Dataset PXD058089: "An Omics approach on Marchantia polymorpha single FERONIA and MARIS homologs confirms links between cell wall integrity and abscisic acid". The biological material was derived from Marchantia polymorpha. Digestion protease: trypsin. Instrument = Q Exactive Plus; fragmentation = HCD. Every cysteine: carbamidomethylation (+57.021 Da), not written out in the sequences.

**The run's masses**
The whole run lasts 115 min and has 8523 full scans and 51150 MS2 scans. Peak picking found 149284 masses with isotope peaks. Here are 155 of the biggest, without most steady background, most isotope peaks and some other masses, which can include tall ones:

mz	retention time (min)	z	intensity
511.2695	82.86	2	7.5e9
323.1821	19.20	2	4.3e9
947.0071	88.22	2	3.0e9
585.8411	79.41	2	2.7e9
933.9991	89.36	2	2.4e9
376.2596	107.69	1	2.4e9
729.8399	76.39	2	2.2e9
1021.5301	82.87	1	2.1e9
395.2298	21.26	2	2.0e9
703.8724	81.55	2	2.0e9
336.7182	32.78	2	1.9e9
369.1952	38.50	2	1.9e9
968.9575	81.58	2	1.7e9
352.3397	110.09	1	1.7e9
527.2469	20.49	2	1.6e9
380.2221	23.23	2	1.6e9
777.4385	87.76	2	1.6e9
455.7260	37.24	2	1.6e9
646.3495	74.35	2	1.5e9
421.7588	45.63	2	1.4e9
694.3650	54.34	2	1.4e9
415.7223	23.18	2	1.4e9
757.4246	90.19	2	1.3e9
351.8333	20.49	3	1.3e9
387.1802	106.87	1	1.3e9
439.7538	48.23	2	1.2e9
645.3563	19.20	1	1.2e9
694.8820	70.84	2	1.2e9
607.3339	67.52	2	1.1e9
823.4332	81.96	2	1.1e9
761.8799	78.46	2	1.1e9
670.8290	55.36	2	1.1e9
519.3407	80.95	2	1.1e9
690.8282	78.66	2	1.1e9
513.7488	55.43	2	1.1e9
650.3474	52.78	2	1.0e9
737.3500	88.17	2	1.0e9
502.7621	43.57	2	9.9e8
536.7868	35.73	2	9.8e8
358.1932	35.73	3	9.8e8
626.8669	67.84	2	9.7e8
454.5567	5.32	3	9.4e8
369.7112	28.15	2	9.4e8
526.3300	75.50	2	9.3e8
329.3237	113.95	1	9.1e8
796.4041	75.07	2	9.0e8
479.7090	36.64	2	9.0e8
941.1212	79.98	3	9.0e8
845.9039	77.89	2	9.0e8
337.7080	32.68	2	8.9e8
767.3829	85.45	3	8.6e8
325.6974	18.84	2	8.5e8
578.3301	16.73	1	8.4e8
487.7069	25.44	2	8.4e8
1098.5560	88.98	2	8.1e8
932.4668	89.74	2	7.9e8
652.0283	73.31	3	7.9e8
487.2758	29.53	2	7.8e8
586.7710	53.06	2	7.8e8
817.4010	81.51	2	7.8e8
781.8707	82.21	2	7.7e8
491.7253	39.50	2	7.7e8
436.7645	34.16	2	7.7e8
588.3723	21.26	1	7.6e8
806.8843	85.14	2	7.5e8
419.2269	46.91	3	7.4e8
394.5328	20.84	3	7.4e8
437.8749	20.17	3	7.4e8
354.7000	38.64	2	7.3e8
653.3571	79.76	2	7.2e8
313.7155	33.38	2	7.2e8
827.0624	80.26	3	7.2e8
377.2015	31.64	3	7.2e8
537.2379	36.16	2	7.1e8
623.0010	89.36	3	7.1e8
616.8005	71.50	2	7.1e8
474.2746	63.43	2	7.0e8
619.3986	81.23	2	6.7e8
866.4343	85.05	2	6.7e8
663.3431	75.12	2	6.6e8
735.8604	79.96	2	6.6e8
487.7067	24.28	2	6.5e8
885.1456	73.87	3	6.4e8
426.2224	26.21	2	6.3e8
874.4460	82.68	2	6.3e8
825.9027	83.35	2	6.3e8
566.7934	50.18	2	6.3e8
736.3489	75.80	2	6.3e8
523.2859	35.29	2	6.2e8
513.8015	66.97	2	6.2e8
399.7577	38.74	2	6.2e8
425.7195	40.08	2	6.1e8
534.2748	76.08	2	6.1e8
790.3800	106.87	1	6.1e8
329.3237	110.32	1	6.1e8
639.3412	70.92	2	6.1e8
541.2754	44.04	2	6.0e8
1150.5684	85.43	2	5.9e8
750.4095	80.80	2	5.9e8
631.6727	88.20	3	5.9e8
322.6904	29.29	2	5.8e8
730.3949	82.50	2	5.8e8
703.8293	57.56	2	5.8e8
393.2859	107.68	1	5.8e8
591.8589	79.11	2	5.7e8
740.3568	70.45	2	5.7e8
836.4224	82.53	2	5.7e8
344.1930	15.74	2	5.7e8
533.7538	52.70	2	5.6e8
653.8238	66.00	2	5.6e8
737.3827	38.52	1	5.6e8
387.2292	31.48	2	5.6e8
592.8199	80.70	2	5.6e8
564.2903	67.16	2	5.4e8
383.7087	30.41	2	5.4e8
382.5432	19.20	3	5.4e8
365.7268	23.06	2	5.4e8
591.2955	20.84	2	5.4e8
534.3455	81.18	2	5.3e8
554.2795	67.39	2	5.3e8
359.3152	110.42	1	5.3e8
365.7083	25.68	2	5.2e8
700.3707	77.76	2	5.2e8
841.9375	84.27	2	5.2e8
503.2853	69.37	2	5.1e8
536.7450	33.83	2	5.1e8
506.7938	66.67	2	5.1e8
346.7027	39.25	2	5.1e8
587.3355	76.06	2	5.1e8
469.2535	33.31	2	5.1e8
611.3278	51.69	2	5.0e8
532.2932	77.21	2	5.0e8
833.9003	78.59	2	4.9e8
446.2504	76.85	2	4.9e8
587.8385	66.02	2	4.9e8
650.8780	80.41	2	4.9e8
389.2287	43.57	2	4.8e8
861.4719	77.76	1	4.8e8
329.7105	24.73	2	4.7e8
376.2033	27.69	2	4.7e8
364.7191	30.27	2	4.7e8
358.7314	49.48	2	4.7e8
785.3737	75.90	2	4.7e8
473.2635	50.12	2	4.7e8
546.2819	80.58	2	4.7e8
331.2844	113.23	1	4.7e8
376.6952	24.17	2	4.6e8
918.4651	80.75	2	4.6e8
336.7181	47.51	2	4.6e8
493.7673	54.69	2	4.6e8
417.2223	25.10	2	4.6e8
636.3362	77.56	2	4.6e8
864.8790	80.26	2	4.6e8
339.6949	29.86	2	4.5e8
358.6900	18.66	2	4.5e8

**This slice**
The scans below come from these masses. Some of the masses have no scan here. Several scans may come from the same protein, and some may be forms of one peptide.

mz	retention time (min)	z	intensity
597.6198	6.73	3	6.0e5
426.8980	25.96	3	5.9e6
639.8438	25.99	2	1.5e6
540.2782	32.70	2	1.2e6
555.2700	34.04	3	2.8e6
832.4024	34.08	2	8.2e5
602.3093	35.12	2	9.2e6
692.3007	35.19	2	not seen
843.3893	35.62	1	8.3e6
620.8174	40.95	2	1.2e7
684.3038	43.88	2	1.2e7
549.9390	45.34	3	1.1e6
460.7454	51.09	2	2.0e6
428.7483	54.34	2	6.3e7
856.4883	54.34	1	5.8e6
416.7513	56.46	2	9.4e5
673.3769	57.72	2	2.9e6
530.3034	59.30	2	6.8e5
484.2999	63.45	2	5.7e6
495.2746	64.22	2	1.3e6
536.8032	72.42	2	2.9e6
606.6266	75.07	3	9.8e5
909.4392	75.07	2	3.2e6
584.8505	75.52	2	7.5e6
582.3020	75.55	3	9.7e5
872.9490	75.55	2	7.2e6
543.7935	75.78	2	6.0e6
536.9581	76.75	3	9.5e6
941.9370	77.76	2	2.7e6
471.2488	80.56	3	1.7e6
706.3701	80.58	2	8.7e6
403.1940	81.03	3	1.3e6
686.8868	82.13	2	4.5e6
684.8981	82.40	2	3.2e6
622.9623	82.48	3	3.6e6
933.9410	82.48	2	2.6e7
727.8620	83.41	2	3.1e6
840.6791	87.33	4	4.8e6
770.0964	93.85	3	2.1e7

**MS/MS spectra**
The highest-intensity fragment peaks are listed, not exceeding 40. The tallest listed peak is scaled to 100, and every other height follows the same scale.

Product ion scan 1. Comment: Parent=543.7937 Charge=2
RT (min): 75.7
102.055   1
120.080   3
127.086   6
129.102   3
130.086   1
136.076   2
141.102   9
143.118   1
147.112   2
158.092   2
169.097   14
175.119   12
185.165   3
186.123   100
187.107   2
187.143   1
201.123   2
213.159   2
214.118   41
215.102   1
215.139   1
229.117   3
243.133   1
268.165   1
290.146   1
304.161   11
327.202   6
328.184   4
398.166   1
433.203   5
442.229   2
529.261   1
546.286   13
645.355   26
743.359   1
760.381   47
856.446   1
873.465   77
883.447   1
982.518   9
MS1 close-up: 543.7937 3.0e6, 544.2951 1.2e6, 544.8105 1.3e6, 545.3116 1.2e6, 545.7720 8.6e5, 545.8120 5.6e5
Assignments: 102.055 = immonium E, 158.092 = y1-NH3, 175.119 = y1, 185.165 = internal-VI-CO, 186.123 = a2, 187.107 = internal-DV-CO, 201.123 = internal-ID-CO, 213.159 = internal-VI, 214.118 = b2, 215.102 = internal-DV, 215.139 = internal-LE-CO, 229.117 = internal-ID, 243.133 = internal-LE, 304.161 = y2, 327.202 = b3, 328.184 = internal-VID, 433.203 = y3, 442.229 = b4, 529.261 = y4-NH3, 546.286 = y4, 645.355 = y5, 743.359 = y6-NH3, 760.381 = y6, 856.446 = y7-NH3, 873.465 = y7
Proposed peptides:
1. NVIDVLEER - 99%
From: Tyrosine--tRNA ligase (AXG93_4278s1140, A0A176W3P8)

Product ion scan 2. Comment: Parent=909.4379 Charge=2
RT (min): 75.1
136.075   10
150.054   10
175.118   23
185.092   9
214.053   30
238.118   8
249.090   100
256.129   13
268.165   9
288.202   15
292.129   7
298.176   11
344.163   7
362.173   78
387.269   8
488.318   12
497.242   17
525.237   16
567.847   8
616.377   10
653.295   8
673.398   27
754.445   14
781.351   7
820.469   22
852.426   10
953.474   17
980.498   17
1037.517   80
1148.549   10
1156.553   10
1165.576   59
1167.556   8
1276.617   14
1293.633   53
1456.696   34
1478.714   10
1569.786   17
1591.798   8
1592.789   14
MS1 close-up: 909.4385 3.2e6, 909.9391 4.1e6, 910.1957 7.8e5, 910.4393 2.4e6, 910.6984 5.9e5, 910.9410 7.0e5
Assignments: 136.075 = immonium Y, 175.118 = y1, 185.092 = b2-CH4SO, 249.090 = b2, 288.202 = y2, 292.129 = internal-YQ, 298.176 = b3-CH4SO, 344.163 = b3-H2O, 362.173 = b3, 387.269 = y3, 488.318 = y4, 497.242 = a4, 525.237 = b4, 616.377 = y6, 653.295 = b5, 673.398 = y7, 781.351 = b6, 820.469 = y8, 980.498 = y9, 1037.517 = y10, 1148.549 = y11-NH3, 1165.576 = y11, 1276.617 = y12-NH3, 1293.633 = y12, 1456.696 = y13, 1569.786 = y14
Proposed peptides:
1. TM(ox)LYQQGCFGGATVLR - 99%
From: Chalcone synthase (AXG93_3833s1060, A0A176VJT9)

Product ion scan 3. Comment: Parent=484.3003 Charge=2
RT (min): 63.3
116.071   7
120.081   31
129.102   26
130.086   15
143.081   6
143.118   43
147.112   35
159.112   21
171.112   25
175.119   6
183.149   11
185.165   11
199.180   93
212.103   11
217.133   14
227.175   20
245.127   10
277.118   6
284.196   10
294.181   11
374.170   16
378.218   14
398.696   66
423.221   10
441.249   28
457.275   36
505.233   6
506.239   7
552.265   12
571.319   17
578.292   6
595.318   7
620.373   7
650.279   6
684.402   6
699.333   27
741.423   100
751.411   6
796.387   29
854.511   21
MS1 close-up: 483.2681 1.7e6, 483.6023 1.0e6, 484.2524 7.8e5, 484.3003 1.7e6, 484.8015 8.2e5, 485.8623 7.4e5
Assignments: 129.102 = y1-H2O, 130.086 = y1-NH3, 143.118 = internal-LG-CO, 147.112 = y1, 171.112 = internal-LG, 199.180 = a2, 212.103 = internal-NP, 227.175 = b2, 284.196 = b3, 457.275 = y4, 571.319 = y5, 684.402 = y6, 741.423 = y7, 854.511 = y8
Proposed peptides:
1. LLGLNPNVK - 99%
From: Chalcone synthase (AXG93_3833s1060, A0A176VJT9)

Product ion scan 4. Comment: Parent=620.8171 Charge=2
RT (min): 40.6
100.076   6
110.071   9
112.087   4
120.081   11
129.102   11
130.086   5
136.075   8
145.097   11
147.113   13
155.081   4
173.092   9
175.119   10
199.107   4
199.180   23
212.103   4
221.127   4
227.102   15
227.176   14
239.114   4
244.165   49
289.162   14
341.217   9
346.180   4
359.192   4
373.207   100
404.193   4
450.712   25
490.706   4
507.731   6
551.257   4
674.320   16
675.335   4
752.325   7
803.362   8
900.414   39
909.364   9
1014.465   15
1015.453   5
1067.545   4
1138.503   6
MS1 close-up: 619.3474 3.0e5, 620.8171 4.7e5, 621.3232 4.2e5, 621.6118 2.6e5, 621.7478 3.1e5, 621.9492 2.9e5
Assignments: 112.087 = immonium R-NH3, 175.119 = y1, 199.180 = a2, 227.176 = b2, 341.217 = b3, 404.193 = y3, 450.712 = y9++, 507.731 = y10++, 674.320 = y7, 803.362 = y8, 900.414 = y9, 1014.465 = y10
Proposed peptides:
1. ILNPEGGVGNDR - 98%
From: Uncharacterized protein (Mp_5g09440, A0AAF6BGL2)

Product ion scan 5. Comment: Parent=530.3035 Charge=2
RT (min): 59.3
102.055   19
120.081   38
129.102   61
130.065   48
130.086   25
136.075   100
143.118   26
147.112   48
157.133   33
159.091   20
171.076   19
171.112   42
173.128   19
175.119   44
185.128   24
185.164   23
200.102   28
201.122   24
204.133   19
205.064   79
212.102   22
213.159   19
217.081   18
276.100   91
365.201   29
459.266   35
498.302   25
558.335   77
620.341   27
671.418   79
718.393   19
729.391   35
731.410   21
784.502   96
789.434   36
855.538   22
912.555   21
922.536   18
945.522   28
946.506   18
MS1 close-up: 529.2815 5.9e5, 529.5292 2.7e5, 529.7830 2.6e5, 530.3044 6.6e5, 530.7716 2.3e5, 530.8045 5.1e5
Assignments: 175.119 = y1, 205.064 = b2, 212.102 = b3-CH4SO, 276.100 = b3, 459.266 = y4, 498.302 = p-CH4SO++, 558.335 = y5, 671.418 = y6, 784.502 = y7, 855.538 = y8, 912.555 = y9
Proposed peptides:
1. M(ox)GALLVNVAR - 99%
From: D-isomer specific 2-hydroxyacid dehydrogenase NAD-binding domain-containing protein (MARPO_0015s0127, A0A2R6XGY6)

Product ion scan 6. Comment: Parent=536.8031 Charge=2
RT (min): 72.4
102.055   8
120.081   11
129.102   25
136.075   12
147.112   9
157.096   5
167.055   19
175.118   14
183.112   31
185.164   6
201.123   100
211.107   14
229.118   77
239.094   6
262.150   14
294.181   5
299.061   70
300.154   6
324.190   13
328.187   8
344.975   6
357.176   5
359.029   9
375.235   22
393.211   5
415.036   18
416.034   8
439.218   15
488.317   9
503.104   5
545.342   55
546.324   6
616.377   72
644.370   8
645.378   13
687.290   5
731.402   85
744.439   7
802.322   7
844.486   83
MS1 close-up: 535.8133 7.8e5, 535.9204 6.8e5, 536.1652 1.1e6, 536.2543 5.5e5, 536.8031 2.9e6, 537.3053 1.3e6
Assignments: 102.055 = a1, 175.118 = y1, 201.123 = a2, 211.107 = b2-H2O, 229.118 = b2, 262.150 = y2, 300.154 = internal-LDA, 324.190 = b3-H2O, 328.187 = internal-VLD, 357.176 = internal-LDAG, 375.235 = y3, 439.218 = b4-H2O, 488.317 = y4, 545.342 = y5, 616.377 = y6, 731.402 = y7, 844.486 = y8
Proposed peptides:
1. EVLDAGLLSR - 99%
From: Uncharacterized protein (AXG93_2396s1010, A0A176VD77)

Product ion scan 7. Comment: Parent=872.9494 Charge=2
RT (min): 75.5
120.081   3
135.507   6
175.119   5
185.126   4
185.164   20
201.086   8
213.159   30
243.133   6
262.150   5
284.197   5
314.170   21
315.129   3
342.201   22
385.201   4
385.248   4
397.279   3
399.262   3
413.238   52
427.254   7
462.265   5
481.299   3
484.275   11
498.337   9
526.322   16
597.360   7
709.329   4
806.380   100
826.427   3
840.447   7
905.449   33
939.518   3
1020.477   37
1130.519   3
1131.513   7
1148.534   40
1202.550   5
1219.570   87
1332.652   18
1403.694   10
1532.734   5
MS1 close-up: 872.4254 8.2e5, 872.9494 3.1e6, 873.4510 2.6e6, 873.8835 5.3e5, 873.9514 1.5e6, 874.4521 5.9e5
Assignments: 175.119 = y1, 185.126 = internal-AI, 185.164 = a2, 201.086 = internal-EA, 213.159 = b2, 243.133 = internal-LE, 262.150 = y2, 314.170 = internal-LEA, 315.129 = internal-AQD, 342.201 = b3, 413.238 = b4, 427.254 = internal-LEAI, 462.265 = y4, 526.322 = b5, 597.360 = b6, 709.329 = y6, 806.380 = y7, 840.447 = b8, 905.449 = y8, 939.518 = b9, 1020.477 = y9, 1130.519 = y10-H2O, 1131.513 = y10-NH3, 1148.534 = y10, 1202.550 = y11-NH3, 1219.570 = y11, 1332.652 = y12, 1403.694 = y13, 1532.734 = y14
Proposed peptides:
1. VLEAIAQDVPSCSISR - 99%
From: Tyrosine--tRNA ligase (AXG93_4278s1140, A0A176W3P8)

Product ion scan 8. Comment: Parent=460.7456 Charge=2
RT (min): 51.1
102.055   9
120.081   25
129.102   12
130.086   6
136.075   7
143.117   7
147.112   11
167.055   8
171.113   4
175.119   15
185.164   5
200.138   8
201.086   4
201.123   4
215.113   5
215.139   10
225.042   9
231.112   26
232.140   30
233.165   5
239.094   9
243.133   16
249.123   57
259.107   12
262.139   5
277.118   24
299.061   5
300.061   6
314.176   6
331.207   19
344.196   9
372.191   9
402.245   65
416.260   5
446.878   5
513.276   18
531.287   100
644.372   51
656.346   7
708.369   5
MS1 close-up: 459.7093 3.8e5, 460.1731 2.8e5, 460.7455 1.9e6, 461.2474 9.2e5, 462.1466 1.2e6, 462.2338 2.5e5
Assignments: 102.055 = a1, 120.081 = immonium F, 143.117 = internal-AV-CO, 171.113 = internal-AV, 175.119 = y1, 201.086 = internal-EA, 215.113 = y2-NH3, 215.139 = internal-IE-CO, 232.140 = y2, 243.133 = internal-IE, 249.123 = a2, 259.107 = b2-H2O, 277.118 = b2, 314.176 = y6-NH3++, 331.207 = y3, 372.191 = b3-H2O, 402.245 = y4, 513.276 = y5-H2O, 531.287 = y5, 644.372 = y6
Proposed peptides:
1. EFIEAVGR - 99%
From: Uncharacterized protein (AXG93_2396s1010, A0A176VD77)

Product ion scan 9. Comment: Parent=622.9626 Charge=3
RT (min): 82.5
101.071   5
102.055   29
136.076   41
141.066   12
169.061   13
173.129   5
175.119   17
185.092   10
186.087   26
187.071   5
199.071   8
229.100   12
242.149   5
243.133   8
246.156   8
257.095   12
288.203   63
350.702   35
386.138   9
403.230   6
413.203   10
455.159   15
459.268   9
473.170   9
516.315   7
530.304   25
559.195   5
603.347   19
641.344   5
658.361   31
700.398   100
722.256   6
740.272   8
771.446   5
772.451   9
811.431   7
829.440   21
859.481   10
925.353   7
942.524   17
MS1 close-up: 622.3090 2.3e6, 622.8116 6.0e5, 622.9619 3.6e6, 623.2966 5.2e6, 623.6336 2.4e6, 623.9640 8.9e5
Assignments: 102.055 = immonium E, 136.076 = immonium Y, 169.061 = b2-NH3, 175.119 = y1, 185.092 = internal-PS, 186.087 = b2, 243.133 = internal-LE, 288.203 = y2, 350.702 = y6++, 403.230 = y3, 413.203 = internal-PSLD, 516.315 = y4, 603.347 = y5, 700.398 = y6, 740.272 = internal-PSMCTY, 811.431 = y7-H2O, 829.440 = y7, 925.353 = b8, 942.524 = y8
Proposed peptides:
1. ANPSMCTYLEPSLDIR - 99%
From: Chalcone synthase (AXG93_3833s1060, A0A176VJT9)

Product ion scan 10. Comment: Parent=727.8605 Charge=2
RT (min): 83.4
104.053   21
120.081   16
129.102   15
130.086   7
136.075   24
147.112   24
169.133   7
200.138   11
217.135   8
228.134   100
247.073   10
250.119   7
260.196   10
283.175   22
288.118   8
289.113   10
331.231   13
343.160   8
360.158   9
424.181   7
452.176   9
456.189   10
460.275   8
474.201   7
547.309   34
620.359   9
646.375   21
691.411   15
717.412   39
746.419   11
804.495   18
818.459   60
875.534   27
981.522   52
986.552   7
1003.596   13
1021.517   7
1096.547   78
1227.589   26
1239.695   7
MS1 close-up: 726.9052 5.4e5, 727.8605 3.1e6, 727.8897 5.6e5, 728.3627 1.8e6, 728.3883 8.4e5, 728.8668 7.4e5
Assignments: 104.053 = immonium M, 129.102 = y1-H2O, 130.086 = y1-NH3, 136.075 = immonium Y, 147.112 = y1, 200.138 = a3, 228.134 = b3, 247.073 = internal-MD, 260.196 = y2, 288.118 = internal-SEA, 331.231 = y3, 360.158 = internal-LMD, 456.189 = b5-H2O, 460.275 = y4, 474.201 = b5, 547.309 = y5, 646.375 = y6, 717.412 = y7, 818.459 = y8, 981.522 = y9, 1096.547 = y10, 1227.589 = y11
Proposed peptides:
1. GGLMDYTAVSEALK - 99%
From: D-isomer specific 2-hydroxyacid dehydrogenase NAD-binding domain-containing protein (MARPO_0015s0127, A0A2R6XGY6)

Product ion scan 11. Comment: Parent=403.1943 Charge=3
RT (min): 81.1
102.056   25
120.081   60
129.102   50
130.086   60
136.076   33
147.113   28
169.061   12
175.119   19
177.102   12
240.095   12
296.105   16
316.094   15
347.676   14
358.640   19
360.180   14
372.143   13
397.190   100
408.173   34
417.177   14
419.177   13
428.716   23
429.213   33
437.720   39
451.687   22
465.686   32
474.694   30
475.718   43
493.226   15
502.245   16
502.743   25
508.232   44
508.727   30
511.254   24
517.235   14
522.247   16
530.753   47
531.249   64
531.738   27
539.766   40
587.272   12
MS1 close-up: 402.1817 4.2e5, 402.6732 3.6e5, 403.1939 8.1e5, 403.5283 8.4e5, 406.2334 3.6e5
Assignments: -
Proposed peptides: unknown

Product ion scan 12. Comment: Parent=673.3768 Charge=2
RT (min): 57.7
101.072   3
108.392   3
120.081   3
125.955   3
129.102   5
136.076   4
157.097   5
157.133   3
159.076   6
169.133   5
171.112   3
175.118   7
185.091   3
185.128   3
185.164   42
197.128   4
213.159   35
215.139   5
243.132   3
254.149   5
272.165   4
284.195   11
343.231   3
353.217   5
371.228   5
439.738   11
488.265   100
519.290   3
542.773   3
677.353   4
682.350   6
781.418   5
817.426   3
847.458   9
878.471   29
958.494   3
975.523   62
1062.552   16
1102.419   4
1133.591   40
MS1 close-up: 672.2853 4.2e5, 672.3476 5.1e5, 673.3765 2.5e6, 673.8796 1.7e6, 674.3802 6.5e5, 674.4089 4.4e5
Assignments: 136.076 = immonium Y, 157.097 = internal-SP-CO, 159.076 = internal-AS, 169.133 = internal-PV-CO, 171.112 = internal-VA, 175.118 = y1, 185.091 = internal-SP, 185.164 = a2, 197.128 = internal-PV, 213.159 = b2, 284.195 = b3, 343.231 = a4, 353.217 = b4-H2O, 371.228 = b4, 439.738 = y8++, 488.265 = y9++, 519.290 = y5, 682.350 = y6, 781.418 = y7, 878.471 = y8, 958.494 = y9-NH3, 975.523 = y9, 1062.552 = y10, 1133.591 = y11
Proposed peptides:
1. LVASPPVYTATAR - 99%
From: Tocopherol cyclase (AXG93_1276s1130, A0A176WFK2)

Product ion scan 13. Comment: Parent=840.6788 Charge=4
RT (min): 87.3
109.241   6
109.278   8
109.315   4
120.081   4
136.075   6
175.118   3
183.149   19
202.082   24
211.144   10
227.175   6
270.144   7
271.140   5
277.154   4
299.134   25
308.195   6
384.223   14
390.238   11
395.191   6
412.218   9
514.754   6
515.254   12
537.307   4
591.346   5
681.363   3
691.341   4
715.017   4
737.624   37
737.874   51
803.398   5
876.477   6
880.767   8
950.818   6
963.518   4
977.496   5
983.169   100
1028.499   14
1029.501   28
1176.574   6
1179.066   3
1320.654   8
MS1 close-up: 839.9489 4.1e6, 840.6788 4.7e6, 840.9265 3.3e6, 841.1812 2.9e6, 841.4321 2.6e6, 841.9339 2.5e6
Assignments: -
Proposed peptides: none found

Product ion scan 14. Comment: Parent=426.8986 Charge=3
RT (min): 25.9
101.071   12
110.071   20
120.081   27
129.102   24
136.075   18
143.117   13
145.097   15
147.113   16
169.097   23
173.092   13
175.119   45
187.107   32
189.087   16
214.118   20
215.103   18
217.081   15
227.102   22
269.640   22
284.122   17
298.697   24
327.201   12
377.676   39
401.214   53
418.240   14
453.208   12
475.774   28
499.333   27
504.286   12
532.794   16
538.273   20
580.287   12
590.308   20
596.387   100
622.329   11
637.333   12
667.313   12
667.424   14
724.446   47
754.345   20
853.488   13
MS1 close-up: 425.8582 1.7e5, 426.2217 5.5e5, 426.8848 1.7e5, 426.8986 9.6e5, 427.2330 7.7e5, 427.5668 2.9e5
Assignments: 169.097 = internal-AP, 175.119 = y1, 187.107 = a2, 215.103 = b2, 227.102 = internal-PE, 284.122 = internal-GPE, 298.697 = y5++, 418.240 = y8-H2O++, 475.774 = y9++, 499.333 = y4, 504.286 = y10++, 532.794 = y11++, 590.308 = y12++, 596.387 = y5, 667.424 = y6, 724.446 = y7, 853.488 = y8
Proposed peptides:
1. VDGGPEGAPPVKR - 99%
From: Uncharacterized protein (AXG93_2145s1290, A0A176VYH4)

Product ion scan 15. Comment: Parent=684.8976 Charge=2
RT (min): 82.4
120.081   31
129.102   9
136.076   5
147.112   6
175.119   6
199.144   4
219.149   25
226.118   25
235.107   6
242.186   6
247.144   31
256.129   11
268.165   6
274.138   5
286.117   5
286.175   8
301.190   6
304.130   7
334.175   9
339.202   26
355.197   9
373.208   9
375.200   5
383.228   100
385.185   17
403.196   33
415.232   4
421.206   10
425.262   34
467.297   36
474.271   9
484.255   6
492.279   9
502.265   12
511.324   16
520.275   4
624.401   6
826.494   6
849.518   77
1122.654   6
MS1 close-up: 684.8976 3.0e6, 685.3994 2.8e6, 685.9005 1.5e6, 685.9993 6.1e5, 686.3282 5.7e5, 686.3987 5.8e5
Assignments: 120.081 = immonium F, 219.149 = a2, 226.118 = internal-PQ, 235.107 = internal-FS, 242.186 = internal-LK, 247.144 = b2, 256.129 = internal-SSV-H2O, 268.165 = y3-H2O, 274.138 = internal-SSV, 286.175 = y3, 334.175 = b3, 339.202 = internal-PQL, 383.228 = y4, 403.196 = b4-H2O, 421.206 = b4, 425.262 = y8++, 467.297 = internal-PQLK, 492.279 = a5, 502.265 = b5-H2O, 511.324 = y5, 520.275 = b5, 624.401 = y6, 849.518 = y8, 1122.654 = y11
Proposed peptides:
1. VFSSVPQLKPPGL - 99%
From: Tocopherol cyclase (AXG93_1276s1130, A0A176WFK2)

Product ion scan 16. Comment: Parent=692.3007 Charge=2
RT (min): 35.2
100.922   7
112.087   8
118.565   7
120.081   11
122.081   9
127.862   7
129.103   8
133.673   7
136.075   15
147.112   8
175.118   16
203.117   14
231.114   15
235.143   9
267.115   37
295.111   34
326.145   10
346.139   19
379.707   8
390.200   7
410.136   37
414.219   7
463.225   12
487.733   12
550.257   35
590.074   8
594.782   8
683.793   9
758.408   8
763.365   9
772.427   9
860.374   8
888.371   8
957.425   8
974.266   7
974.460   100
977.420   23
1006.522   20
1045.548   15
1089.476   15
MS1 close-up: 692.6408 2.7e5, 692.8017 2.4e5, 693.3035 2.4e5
Assignments: 112.087 = immonium R-NH3, 120.081 = immonium F, 175.118 = y1, 231.114 = b2-CH4SO, 267.115 = a2, 295.111 = b2, 326.145 = internal-PNN, 346.139 = b3-CH4SO, 410.136 = b3, 463.225 = y4, 487.733 = y9++, 550.257 = y5, 683.793 = p-NH3++, 763.365 = y7, 860.374 = y8-NH3, 957.425 = y9-NH3, 974.460 = y9, 1089.476 = y10
Proposed peptides:
1. M(ox)FDPNNVSSNSR - 99%
From: Uncharacterized protein (Mp_5g09440, A0AAF6BGL2)

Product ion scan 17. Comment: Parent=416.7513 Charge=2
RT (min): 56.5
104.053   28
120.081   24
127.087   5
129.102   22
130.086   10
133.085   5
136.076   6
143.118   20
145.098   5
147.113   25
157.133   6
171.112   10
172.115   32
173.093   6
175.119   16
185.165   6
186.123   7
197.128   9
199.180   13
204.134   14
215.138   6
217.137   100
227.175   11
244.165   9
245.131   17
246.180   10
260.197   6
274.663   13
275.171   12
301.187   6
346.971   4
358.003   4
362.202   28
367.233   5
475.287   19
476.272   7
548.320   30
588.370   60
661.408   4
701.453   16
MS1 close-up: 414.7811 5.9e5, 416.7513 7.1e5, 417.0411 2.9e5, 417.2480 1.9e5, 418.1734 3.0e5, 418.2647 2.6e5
Assignments: 104.053 = immonium M, 129.102 = y1-H2O, 130.086 = y1-NH3, 147.113 = y1, 173.093 = y4-NH3++, 186.123 = y2-H2O, 199.180 = internal-IL-CO, 204.134 = y2, 217.137 = a2, 227.175 = internal-IL, 245.131 = b2, 275.171 = y3, 362.202 = y4, 475.287 = y5, 588.370 = y6, 701.453 = y7
Proposed peptides:
1. MILLSAGK - 99%
From: Tyrosine--tRNA ligase (AXG93_4278s1140, A0A176W3P8)

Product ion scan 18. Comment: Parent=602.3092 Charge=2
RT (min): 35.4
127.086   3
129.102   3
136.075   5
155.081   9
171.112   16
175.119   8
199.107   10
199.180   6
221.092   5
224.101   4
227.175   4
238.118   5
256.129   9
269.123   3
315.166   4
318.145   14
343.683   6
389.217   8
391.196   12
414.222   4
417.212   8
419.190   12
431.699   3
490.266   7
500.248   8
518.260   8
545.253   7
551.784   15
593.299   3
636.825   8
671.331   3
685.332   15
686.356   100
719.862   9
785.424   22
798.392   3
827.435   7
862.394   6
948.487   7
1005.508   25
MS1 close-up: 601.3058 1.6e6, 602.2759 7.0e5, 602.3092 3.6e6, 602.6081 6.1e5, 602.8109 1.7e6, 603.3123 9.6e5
Assignments: 127.086 = internal-PG-CO, 136.075 = immonium Y, 155.081 = internal-PG, 171.112 = a2, 175.119 = y1, 199.107 = b2, 221.092 = internal-GY, 238.118 = b3-H2O, 256.129 = b3, 318.145 = internal-PGY, 343.683 = y6++, 391.196 = a4, 417.212 = internal-PGYV, 419.190 = b4, 490.266 = a5, 500.248 = b5-H2O, 518.260 = b5, 551.784 = y10++, 593.299 = p-H2O++, 686.356 = y6, 785.424 = y7, 948.487 = y8, 1005.508 = y9
Proposed peptides:
1. TPGYVPNTAQR - 99%
From: Tyrosine--tRNA ligase (AXG93_4278s1140, A0A176W3P8)

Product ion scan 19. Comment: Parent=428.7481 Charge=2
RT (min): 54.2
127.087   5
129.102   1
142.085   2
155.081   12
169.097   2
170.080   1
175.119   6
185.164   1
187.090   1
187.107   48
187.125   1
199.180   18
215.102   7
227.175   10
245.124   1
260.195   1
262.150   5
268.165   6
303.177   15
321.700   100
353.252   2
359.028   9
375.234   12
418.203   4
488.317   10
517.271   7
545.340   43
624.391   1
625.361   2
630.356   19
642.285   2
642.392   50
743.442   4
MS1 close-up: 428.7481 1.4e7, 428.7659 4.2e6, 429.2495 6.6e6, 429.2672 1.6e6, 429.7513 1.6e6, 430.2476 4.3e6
Assignments: 127.087 = internal-PG-CO, 155.081 = internal-PG, 175.119 = y1, 187.107 = a2, 199.180 = internal-LI-CO, 215.102 = b2, 227.175 = internal-LI, 245.124 = y2-NH3, 262.150 = y2, 268.165 = internal-PGL, 321.700 = y6++, 375.234 = y3, 488.317 = y4, 545.340 = y5, 625.361 = y6-NH3, 642.392 = y6
Proposed peptides:
1. DVPGLISR - 99%
From: Chalcone synthase (AXG93_3833s1060, A0A176VJT9)

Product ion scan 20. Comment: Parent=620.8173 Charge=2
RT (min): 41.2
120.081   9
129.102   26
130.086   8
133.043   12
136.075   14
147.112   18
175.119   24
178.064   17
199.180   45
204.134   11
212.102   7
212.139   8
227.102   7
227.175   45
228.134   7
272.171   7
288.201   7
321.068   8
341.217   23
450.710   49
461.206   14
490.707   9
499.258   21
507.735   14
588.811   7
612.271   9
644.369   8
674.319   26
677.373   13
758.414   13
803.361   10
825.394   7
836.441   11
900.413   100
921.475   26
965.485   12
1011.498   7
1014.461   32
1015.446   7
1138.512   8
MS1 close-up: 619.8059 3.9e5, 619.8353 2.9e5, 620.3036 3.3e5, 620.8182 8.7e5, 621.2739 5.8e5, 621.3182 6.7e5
Same precursor as scan 4. The peaks in common include that scan's b3, y1, y7, y8, y9, y9++, y10 and y10++.
Assignments: 175.119 = y1, 199.180 = a2, 212.102 = internal-NP, 227.102 = internal-PE, 227.175 = b2, 228.134 = internal-LN, 341.217 = b3, 450.710 = y9++, 461.206 = y4, 507.735 = y10++, 674.319 = y7, 803.361 = y8, 900.413 = y9, 1014.461 = y10
Proposed peptides:
1. ILNPEGGVGNDR - 99%
From: Uncharacterized protein (Mp_5g09440, A0AAF6BGL2)

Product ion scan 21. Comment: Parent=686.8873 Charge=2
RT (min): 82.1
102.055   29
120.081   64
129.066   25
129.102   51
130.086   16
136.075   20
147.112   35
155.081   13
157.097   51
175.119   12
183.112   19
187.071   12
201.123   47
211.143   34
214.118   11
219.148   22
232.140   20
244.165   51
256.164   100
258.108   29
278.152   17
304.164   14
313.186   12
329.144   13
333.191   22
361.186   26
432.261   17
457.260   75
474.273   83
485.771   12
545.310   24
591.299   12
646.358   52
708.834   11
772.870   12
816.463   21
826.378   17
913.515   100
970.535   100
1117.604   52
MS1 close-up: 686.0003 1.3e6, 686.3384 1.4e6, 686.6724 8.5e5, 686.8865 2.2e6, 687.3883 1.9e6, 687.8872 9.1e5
Assignments: 120.081 = immonium F, 129.102 = a2, 130.086 = y1-NH3, 147.112 = y1, 155.081 = internal-GP, 157.097 = b2, 256.164 = b3, 278.152 = y2, 304.164 = internal-VFG, 457.260 = y9++, 474.273 = y4, 485.771 = y10++, 545.310 = y5, 646.358 = y6, 816.463 = y8, 913.515 = y9, 970.535 = y10, 1117.604 = y11
Proposed peptides:
1. GVVFGPGLTAPVMK - 99%
From: Uncharacterized protein (AXG93_2145s1290, A0A176VYH4)

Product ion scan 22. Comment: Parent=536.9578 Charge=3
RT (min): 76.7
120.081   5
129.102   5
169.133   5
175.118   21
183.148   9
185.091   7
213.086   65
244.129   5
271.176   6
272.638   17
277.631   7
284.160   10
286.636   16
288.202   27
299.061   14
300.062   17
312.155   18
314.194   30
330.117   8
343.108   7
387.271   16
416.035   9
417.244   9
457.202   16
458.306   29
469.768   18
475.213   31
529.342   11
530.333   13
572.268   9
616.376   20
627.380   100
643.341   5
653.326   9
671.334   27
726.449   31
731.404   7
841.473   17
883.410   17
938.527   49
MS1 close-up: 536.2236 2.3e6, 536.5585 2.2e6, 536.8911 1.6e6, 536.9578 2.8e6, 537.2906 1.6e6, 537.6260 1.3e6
Assignments: 175.118 = y1, 185.091 = internal-SP, 213.086 = internal-PD, 244.129 = b2, 271.176 = y2-NH3, 277.631 = b6-H2O++, 284.160 = internal-SPV, 286.636 = b6++, 288.202 = y2, 312.155 = internal-VPD, 314.194 = y5++, 417.244 = y3, 457.202 = b5-H2O, 469.768 = y8++, 475.213 = b5, 530.333 = y4, 572.268 = b6, 627.380 = y5, 643.341 = a7, 653.326 = b7-H2O, 671.334 = b7, 726.449 = y6, 841.473 = y7, 883.410 = b9, 938.527 = y8
Proposed peptides:
1. DKSGSPVPDVPIELR - 99%
From: Uncharacterized protein (Mp_5g09440, A0AAF6BGL2)

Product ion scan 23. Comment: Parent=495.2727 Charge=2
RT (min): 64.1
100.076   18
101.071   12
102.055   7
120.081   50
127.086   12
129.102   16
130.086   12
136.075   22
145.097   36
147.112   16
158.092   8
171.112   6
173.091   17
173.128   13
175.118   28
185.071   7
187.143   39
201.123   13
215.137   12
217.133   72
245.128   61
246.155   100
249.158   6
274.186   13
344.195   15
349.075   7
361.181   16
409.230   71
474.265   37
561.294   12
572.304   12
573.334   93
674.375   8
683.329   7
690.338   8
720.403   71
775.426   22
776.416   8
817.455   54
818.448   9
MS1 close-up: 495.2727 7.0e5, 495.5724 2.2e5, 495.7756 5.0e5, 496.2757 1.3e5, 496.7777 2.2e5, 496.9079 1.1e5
Assignments: 120.081 = immonium F, 145.097 = a2, 158.092 = y1-NH3, 173.091 = b2, 175.118 = y1, 217.133 = internal-PF-CO, 245.128 = internal-PF, 246.155 = y2, 344.195 = internal-PFV, 361.181 = y3, 409.230 = y7++, 474.265 = y4, 572.304 = internal-PFVLD, 573.334 = y5, 720.403 = y6, 817.455 = y7
Proposed peptides:
1. ATPFVLDAR - 99%
From: Uncharacterized protein (AXG93_2396s1010, A0A176VD77)

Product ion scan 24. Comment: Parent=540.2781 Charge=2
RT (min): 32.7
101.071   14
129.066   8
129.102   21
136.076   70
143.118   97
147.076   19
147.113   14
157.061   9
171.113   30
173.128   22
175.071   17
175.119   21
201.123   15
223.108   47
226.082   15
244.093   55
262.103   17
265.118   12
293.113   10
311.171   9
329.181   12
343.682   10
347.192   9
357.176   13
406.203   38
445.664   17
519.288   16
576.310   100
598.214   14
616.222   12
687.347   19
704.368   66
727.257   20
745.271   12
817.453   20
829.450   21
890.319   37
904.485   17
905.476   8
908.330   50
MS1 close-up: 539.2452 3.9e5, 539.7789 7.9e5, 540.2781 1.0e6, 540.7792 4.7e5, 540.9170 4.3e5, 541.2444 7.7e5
Assignments: 101.071 = immonium Q, 143.118 = internal-GL-CO, 147.076 = a2, 157.061 = b2-H2O, 171.113 = internal-GL, 173.128 = internal-SL-CO, 175.071 = b2, 175.119 = y1, 201.123 = internal-SL, 244.093 = b3-H2O, 262.103 = b3, 311.171 = internal-SLQ-H2O, 329.181 = internal-SLQ, 343.682 = y7-H2O++, 357.176 = b4-H2O, 406.203 = y4, 519.288 = y5, 576.310 = y6, 687.347 = y7-NH3, 704.368 = y7, 817.453 = y8, 904.485 = y9
Proposed peptides:
1. SSSLQGLSSGR with an M+1 precursor - 99%
From: Mediator of RNA polymerase II transcription subunit 14 (MARPO_0110s0011, A0A2R6WCE6)

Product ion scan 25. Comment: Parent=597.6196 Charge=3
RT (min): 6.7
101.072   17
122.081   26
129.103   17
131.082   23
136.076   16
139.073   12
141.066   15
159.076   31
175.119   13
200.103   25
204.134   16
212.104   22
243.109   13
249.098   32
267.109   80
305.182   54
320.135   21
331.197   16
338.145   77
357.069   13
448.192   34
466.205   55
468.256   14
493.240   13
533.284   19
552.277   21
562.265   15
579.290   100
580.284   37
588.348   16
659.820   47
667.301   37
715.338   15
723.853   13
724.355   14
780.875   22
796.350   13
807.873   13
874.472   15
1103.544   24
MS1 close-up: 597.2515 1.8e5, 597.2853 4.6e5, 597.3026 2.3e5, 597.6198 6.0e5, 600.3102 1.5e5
Assignments: 101.072 = immonium Q, 129.103 = y1-H2O, 131.082 = a2, 141.066 = b2-H2O, 159.076 = b2, 212.104 = b3-H2O, 243.109 = internal-QGG, 552.277 = y11++, 588.348 = y5, 659.820 = y13++, 715.338 = y14-NH3++, 723.853 = y14++, 724.355 = y14++ iso1, 780.875 = y15++, 807.873 = y16-NH3++, 874.472 = y8, 1103.544 = y11
Proposed peptides:
1. ASANQSQGGDGTQTSRPK with an M+1 precursor - 90%
From: Mediator of RNA polymerase II transcription subunit 14 (MARPO_0110s0011, A0A2R6WCE6)

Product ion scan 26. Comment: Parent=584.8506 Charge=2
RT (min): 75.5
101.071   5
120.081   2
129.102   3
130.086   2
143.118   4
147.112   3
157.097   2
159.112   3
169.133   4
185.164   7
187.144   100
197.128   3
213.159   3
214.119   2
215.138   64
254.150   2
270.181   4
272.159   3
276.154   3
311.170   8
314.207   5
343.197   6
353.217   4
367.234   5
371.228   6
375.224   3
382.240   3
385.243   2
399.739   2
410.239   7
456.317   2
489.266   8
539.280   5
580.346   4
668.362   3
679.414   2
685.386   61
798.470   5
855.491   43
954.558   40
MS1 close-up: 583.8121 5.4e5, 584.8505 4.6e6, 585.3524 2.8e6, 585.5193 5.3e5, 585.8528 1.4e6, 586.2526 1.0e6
Assignments: 129.102 = y1-H2O, 130.086 = y1-NH3, 147.112 = y1, 157.097 = internal-VG, 185.164 = internal-LV-CO, 187.144 = a2, 197.128 = b2-H2O, 213.159 = internal-LV, 214.119 = internal-VN, 215.138 = b2, 270.181 = internal-LVG, 276.154 = y2, 311.170 = internal-PVN, 314.207 = b3, 343.197 = y6++, 353.217 = b4-H2O, 367.234 = internal-VGLP, 371.228 = b4, 375.224 = y3, 399.739 = y7++, 410.239 = internal-PVNV, 489.266 = y4, 539.280 = internal-PVNVE, 668.362 = y6-NH3, 685.386 = y6, 798.470 = y7, 855.491 = y8, 954.558 = y9
Proposed peptides:
1. TLVGLPVNVEK - 99%
From: Tocopherol cyclase (AXG93_1276s1130, A0A176WFK2)

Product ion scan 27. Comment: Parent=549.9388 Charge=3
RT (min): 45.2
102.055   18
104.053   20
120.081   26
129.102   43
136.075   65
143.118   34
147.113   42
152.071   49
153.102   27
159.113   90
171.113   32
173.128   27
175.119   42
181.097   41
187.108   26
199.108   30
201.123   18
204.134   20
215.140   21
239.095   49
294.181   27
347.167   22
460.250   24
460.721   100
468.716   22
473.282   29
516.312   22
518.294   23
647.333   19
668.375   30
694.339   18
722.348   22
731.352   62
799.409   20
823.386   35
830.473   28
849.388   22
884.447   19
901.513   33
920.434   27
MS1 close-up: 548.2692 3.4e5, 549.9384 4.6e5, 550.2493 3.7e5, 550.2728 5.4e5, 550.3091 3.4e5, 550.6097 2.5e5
Assignments: 102.055 = immonium E, 104.053 = immonium M, 159.113 = a2, 175.119 = y1, 187.108 = b2, 518.294 = y4, 647.333 = y5, 668.375 = b6, 722.348 = y12-H2O++, 731.352 = y12++, 799.409 = b7, 849.388 = y7
Proposed peptides:
1. SVERPVMSDETIER - 90%
From: Tyrosine--tRNA ligase (AXG93_4278s1140, A0A176W3P8)

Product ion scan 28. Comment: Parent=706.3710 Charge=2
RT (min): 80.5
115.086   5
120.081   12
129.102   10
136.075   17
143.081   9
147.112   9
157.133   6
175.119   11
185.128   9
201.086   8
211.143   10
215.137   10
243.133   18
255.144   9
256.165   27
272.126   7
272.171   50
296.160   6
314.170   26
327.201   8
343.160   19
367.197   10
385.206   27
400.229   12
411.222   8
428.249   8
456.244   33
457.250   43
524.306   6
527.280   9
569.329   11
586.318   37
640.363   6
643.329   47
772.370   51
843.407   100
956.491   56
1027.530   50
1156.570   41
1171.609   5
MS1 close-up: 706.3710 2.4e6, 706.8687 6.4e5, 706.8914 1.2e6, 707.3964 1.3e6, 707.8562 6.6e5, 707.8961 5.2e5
Assignments: 115.086 = a2, 143.081 = b2, 157.133 = internal-AI-CO, 175.119 = y1, 185.128 = internal-AI, 201.086 = internal-EA, 215.137 = internal-IE-CO, 243.133 = internal-IE, 255.144 = y2-NH3, 256.165 = b3, 272.171 = y2, 296.160 = internal-AIE-H2O, 314.170 = internal-AIE, 367.197 = b4-H2O, 385.206 = b4, 400.229 = y3, 428.249 = a5, 456.244 = b5, 457.250 = y4, 569.329 = b6, 640.363 = b7, 643.329 = y5, 772.370 = y6, 843.407 = y7, 956.491 = y8, 1027.530 = y9, 1156.570 = y10
Proposed peptides:
1. AAIEALAEWGQPR - 99%
From: Chalcone synthase (AXG93_3833s1060, A0A176VJT9)

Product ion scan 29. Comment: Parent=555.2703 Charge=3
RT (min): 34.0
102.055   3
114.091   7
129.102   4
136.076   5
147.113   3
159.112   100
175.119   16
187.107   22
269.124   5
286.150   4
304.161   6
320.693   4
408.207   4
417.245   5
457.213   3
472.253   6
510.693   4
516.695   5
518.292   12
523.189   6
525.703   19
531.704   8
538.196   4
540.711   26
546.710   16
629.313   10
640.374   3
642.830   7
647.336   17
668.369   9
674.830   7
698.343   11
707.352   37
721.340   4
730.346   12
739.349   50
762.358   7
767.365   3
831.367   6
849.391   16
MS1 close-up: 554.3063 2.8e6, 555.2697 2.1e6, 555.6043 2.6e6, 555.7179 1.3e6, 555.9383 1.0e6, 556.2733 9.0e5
Compared with scan 27, this peptide measures about 15.99 Da heavier. Shared peaks include that scan's b2, b6, y1, y4, y5 and y7. Moved by the same mass, divided by the ion's charge: that scan's y12++ to 739.349.
Assignments: 102.055 = immonium E, 159.112 = a2, 175.119 = y1, 187.107 = b2, 286.150 = y2-H2O, 304.161 = y2, 408.207 = b7++, 417.245 = y3, 472.253 = b4, 518.292 = y4, 640.374 = a6, 642.830 = y11-CH4SO++, 647.336 = y5, 668.369 = b6, 674.830 = y11++, 707.352 = y12-CH4SO++, 730.346 = y12-H2O++, 739.349 = y12++, 762.358 = y6, 849.391 = y7
Proposed peptides:
1. SVERPVM(ox)SDETIER - 99%
From: Tyrosine--tRNA ligase (AXG93_4278s1140, A0A176W3P8)

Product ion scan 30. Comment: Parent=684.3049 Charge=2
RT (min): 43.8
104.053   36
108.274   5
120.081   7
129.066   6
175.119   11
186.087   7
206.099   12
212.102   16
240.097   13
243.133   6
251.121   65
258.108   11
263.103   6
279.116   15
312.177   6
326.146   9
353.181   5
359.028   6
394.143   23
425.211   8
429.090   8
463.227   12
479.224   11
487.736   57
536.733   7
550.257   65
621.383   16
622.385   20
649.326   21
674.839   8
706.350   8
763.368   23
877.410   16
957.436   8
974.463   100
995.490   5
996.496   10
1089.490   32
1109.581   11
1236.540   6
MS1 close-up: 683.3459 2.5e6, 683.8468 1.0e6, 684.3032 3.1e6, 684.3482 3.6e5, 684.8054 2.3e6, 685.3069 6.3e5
Compared with scan 16, the neutral mass is about 15.99 Da lighter. Shared peaks include that scan's y1, y4, y5, y7, y9, y9++ and y10. Shifted by that mass: scan 16's b2 to 279.116, b3 to 394.143.
Assignments: 104.053 = immonium M, 120.081 = immonium F, 175.119 = y1, 212.102 = internal-PN, 251.121 = a2, 263.103 = internal-FD, 279.116 = b2, 326.146 = internal-PNN, 394.143 = b3, 425.211 = internal-PNNV, 463.227 = y4, 479.224 = y9-NH3++, 487.736 = y9++, 536.733 = y10-NH3++, 550.257 = y5, 649.326 = y6, 763.368 = y7, 877.410 = y8, 957.436 = y9-NH3, 974.463 = y9, 1089.490 = y10
Proposed peptides:
1. MFDPNNVSSNSR - 99%
From: Uncharacterized protein (Mp_5g09440, A0AAF6BGL2)

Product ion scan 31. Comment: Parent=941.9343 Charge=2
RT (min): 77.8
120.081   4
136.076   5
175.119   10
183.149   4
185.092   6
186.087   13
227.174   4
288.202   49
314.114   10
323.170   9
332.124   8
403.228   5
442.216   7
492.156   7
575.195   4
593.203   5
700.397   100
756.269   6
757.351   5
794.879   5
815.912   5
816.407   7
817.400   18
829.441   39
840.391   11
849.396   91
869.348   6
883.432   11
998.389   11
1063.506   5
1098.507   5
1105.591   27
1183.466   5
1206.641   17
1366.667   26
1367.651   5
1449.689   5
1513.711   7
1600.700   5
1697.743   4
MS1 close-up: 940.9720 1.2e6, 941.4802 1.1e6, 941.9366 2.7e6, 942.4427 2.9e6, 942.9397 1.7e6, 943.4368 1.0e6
Relative to scan 9, the neutral mass is about 15.99 Da heavier. The peaks in common include scan 9's b2, y1, y2, y3, y6 and y7.
Assignments: 136.076 = immonium Y, 175.119 = y1, 185.092 = internal-PS, 186.087 = b2, 288.202 = y2, 314.114 = internal-PSM(ox)-H2O, 332.124 = internal-PSM(ox), 403.228 = y3, 492.156 = internal-PSM(ox)C, 593.203 = internal-PSM(ox)CT, 700.397 = y6, 756.269 = internal-PSM(ox)CTY, 757.351 = y12++, 817.400 = y14-CH4SO++, 829.441 = y7, 840.391 = y14-H2O++, 849.396 = y14++, 1105.591 = y9, 1183.466 = b10, 1206.641 = y10, 1366.667 = y11, 1513.711 = y12
Proposed peptides:
1. ANPSM(ox)CTYLEPSLDIR - 99%
From: Chalcone synthase (AXG93_3833s1060, A0A176VJT9)

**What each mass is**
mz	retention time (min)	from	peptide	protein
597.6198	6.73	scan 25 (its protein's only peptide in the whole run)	ASANQSQGGDGTQTSRPK with an M+1 precursor	Mediator of RNA polymerase II transcription subunit 14 (A0A2R6WCE6) (rests on one peptide)
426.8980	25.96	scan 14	VDGGPEGAPPVKR	Uncharacterized protein (A0A176VYH4)
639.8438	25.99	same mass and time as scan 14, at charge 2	VDGGPEGAPPVKR	Uncharacterized protein (A0A176VYH4)
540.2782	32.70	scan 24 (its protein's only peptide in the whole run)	SSSLQGLSSGR with an M+1 precursor	Mediator of RNA polymerase II transcription subunit 14 (A0A2R6WCE6) (rests on one peptide)
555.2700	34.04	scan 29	SVERPVM(ox)SDETIER	Tyrosine--tRNA ligase (A0A176W3P8)
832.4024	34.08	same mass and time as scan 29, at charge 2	SVERPVM(ox)SDETIER	Tyrosine--tRNA ligase (A0A176W3P8)
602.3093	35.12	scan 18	TPGYVPNTAQR	Tyrosine--tRNA ligase (A0A176W3P8)
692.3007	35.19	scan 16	M(ox)FDPNNVSSNSR	Uncharacterized protein (A0AAF6BGL2)
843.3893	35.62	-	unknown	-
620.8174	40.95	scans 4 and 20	ILNPEGGVGNDR	Uncharacterized protein (A0AAF6BGL2)
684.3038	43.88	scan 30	MFDPNNVSSNSR	Uncharacterized protein (A0AAF6BGL2)
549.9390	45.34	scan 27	SVERPVMSDETIER	Tyrosine--tRNA ligase (A0A176W3P8)
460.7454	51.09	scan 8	EFIEAVGR	Uncharacterized protein (A0A176VD77)
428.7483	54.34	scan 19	DVPGLISR	Chalcone synthase (A0A176VJT9)
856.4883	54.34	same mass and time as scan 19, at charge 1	DVPGLISR	Chalcone synthase (A0A176VJT9)
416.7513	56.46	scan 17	MILLSAGK	Tyrosine--tRNA ligase (A0A176W3P8)
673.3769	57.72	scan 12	LVASPPVYTATAR	Tocopherol cyclase (A0A176WFK2)
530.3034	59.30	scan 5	M(ox)GALLVNVAR	D-isomer specific 2-hydroxyacid dehydrogenase NAD-binding domain-containing protein (A0A2R6XGY6)
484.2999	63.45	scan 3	LLGLNPNVK	Chalcone synthase (A0A176VJT9)
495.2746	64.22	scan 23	ATPFVLDAR	Uncharacterized protein (A0A176VD77)
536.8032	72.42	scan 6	EVLDAGLLSR	Uncharacterized protein (A0A176VD77)
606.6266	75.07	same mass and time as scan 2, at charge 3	TM(ox)LYQQGCFGGATVLR	Chalcone synthase (A0A176VJT9)
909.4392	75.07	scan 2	TM(ox)LYQQGCFGGATVLR	Chalcone synthase (A0A176VJT9)
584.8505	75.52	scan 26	TLVGLPVNVEK	Tocopherol cyclase (A0A176WFK2)
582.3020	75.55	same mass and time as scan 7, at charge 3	VLEAIAQDVPSCSISR	Tyrosine--tRNA ligase (A0A176W3P8)
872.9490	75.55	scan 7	VLEAIAQDVPSCSISR	Tyrosine--tRNA ligase (A0A176W3P8)
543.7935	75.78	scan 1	NVIDVLEER	Tyrosine--tRNA ligase (A0A176W3P8)
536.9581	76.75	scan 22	DKSGSPVPDVPIELR	Uncharacterized protein (A0AAF6BGL2)
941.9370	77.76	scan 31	ANPSM(ox)CTYLEPSLDIR	Chalcone synthase (A0A176VJT9)
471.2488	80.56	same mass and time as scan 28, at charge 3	AAIEALAEWGQPR	Chalcone synthase (A0A176VJT9)
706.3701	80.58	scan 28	AAIEALAEWGQPR	Chalcone synthase (A0A176VJT9)
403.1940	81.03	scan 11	unknown	-
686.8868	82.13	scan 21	GVVFGPGLTAPVMK	Uncharacterized protein (A0A176VYH4)
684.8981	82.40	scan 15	VFSSVPQLKPPGL	Tocopherol cyclase (A0A176WFK2)
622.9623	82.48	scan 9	ANPSMCTYLEPSLDIR	Chalcone synthase (A0A176VJT9)
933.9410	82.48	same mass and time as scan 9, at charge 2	ANPSMCTYLEPSLDIR	Chalcone synthase (A0A176VJT9)
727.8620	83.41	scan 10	GGLMDYTAVSEALK	D-isomer specific 2-hydroxyacid dehydrogenase NAD-binding domain-containing protein (A0A2R6XGY6)
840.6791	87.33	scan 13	unknown	-
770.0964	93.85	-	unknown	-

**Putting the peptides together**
- Scans 1, 7, 17, 18, 27 and 29: 5 peptides of Tyrosine--tRNA ligase (AXG93_4278s1140, A0A176W3P8). These scans cover residues 138-146, 221-234, 436-446, 484-499 and 556-563 of its 652 residues.
- Scans 2, 3, 9, 19, 28 and 31: 5 peptides of Chalcone synthase (AXG93_3833s1060, A0A176VJT9). These scans cover residues 81-96, 111-123, 149-157, 159-174 and 272-279 of its 393 residues.
- Scans 4, 16, 20, 22 and 30: 3 peptides of Uncharacterized protein (Mp_5g09440, A0AAF6BGL2). These scans cover residues 114-125, 214-228 and 278-289 of its 325 residues.
- Scans 5 and 10: 2 peptides of D-isomer specific 2-hydroxyacid dehydrogenase NAD-binding domain-containing protein (MARPO_0015s0127, A0A2R6XGY6). These scans cover residues 267-290 of its 360 residues.
- Scans 6, 8 and 23: 3 peptides of Uncharacterized protein (AXG93_2396s1010, A0A176VD77). These scans cover residues 291-300, 694-702 and 1354-1361 of its 1408 residues.
- Scans 12, 15 and 26: 3 peptides of Tocopherol cyclase (AXG93_1276s1130, A0A176WFK2). These scans cover residues 51-63 and 456-479 of its 479 residues.
- Scans 14 and 21: 2 peptides of Uncharacterized protein (AXG93_2145s1290, A0A176VYH4). These scans cover residues 2-14 and 116-129 of its 292 residues.
- Scans 24 and 25: 2 peptides of Mediator of RNA polymerase II transcription subunit 14 (MARPO_0110s0011, A0A2R6WCE6). These scans cover residues 886-896 and 1795-1812 of its 1978 residues.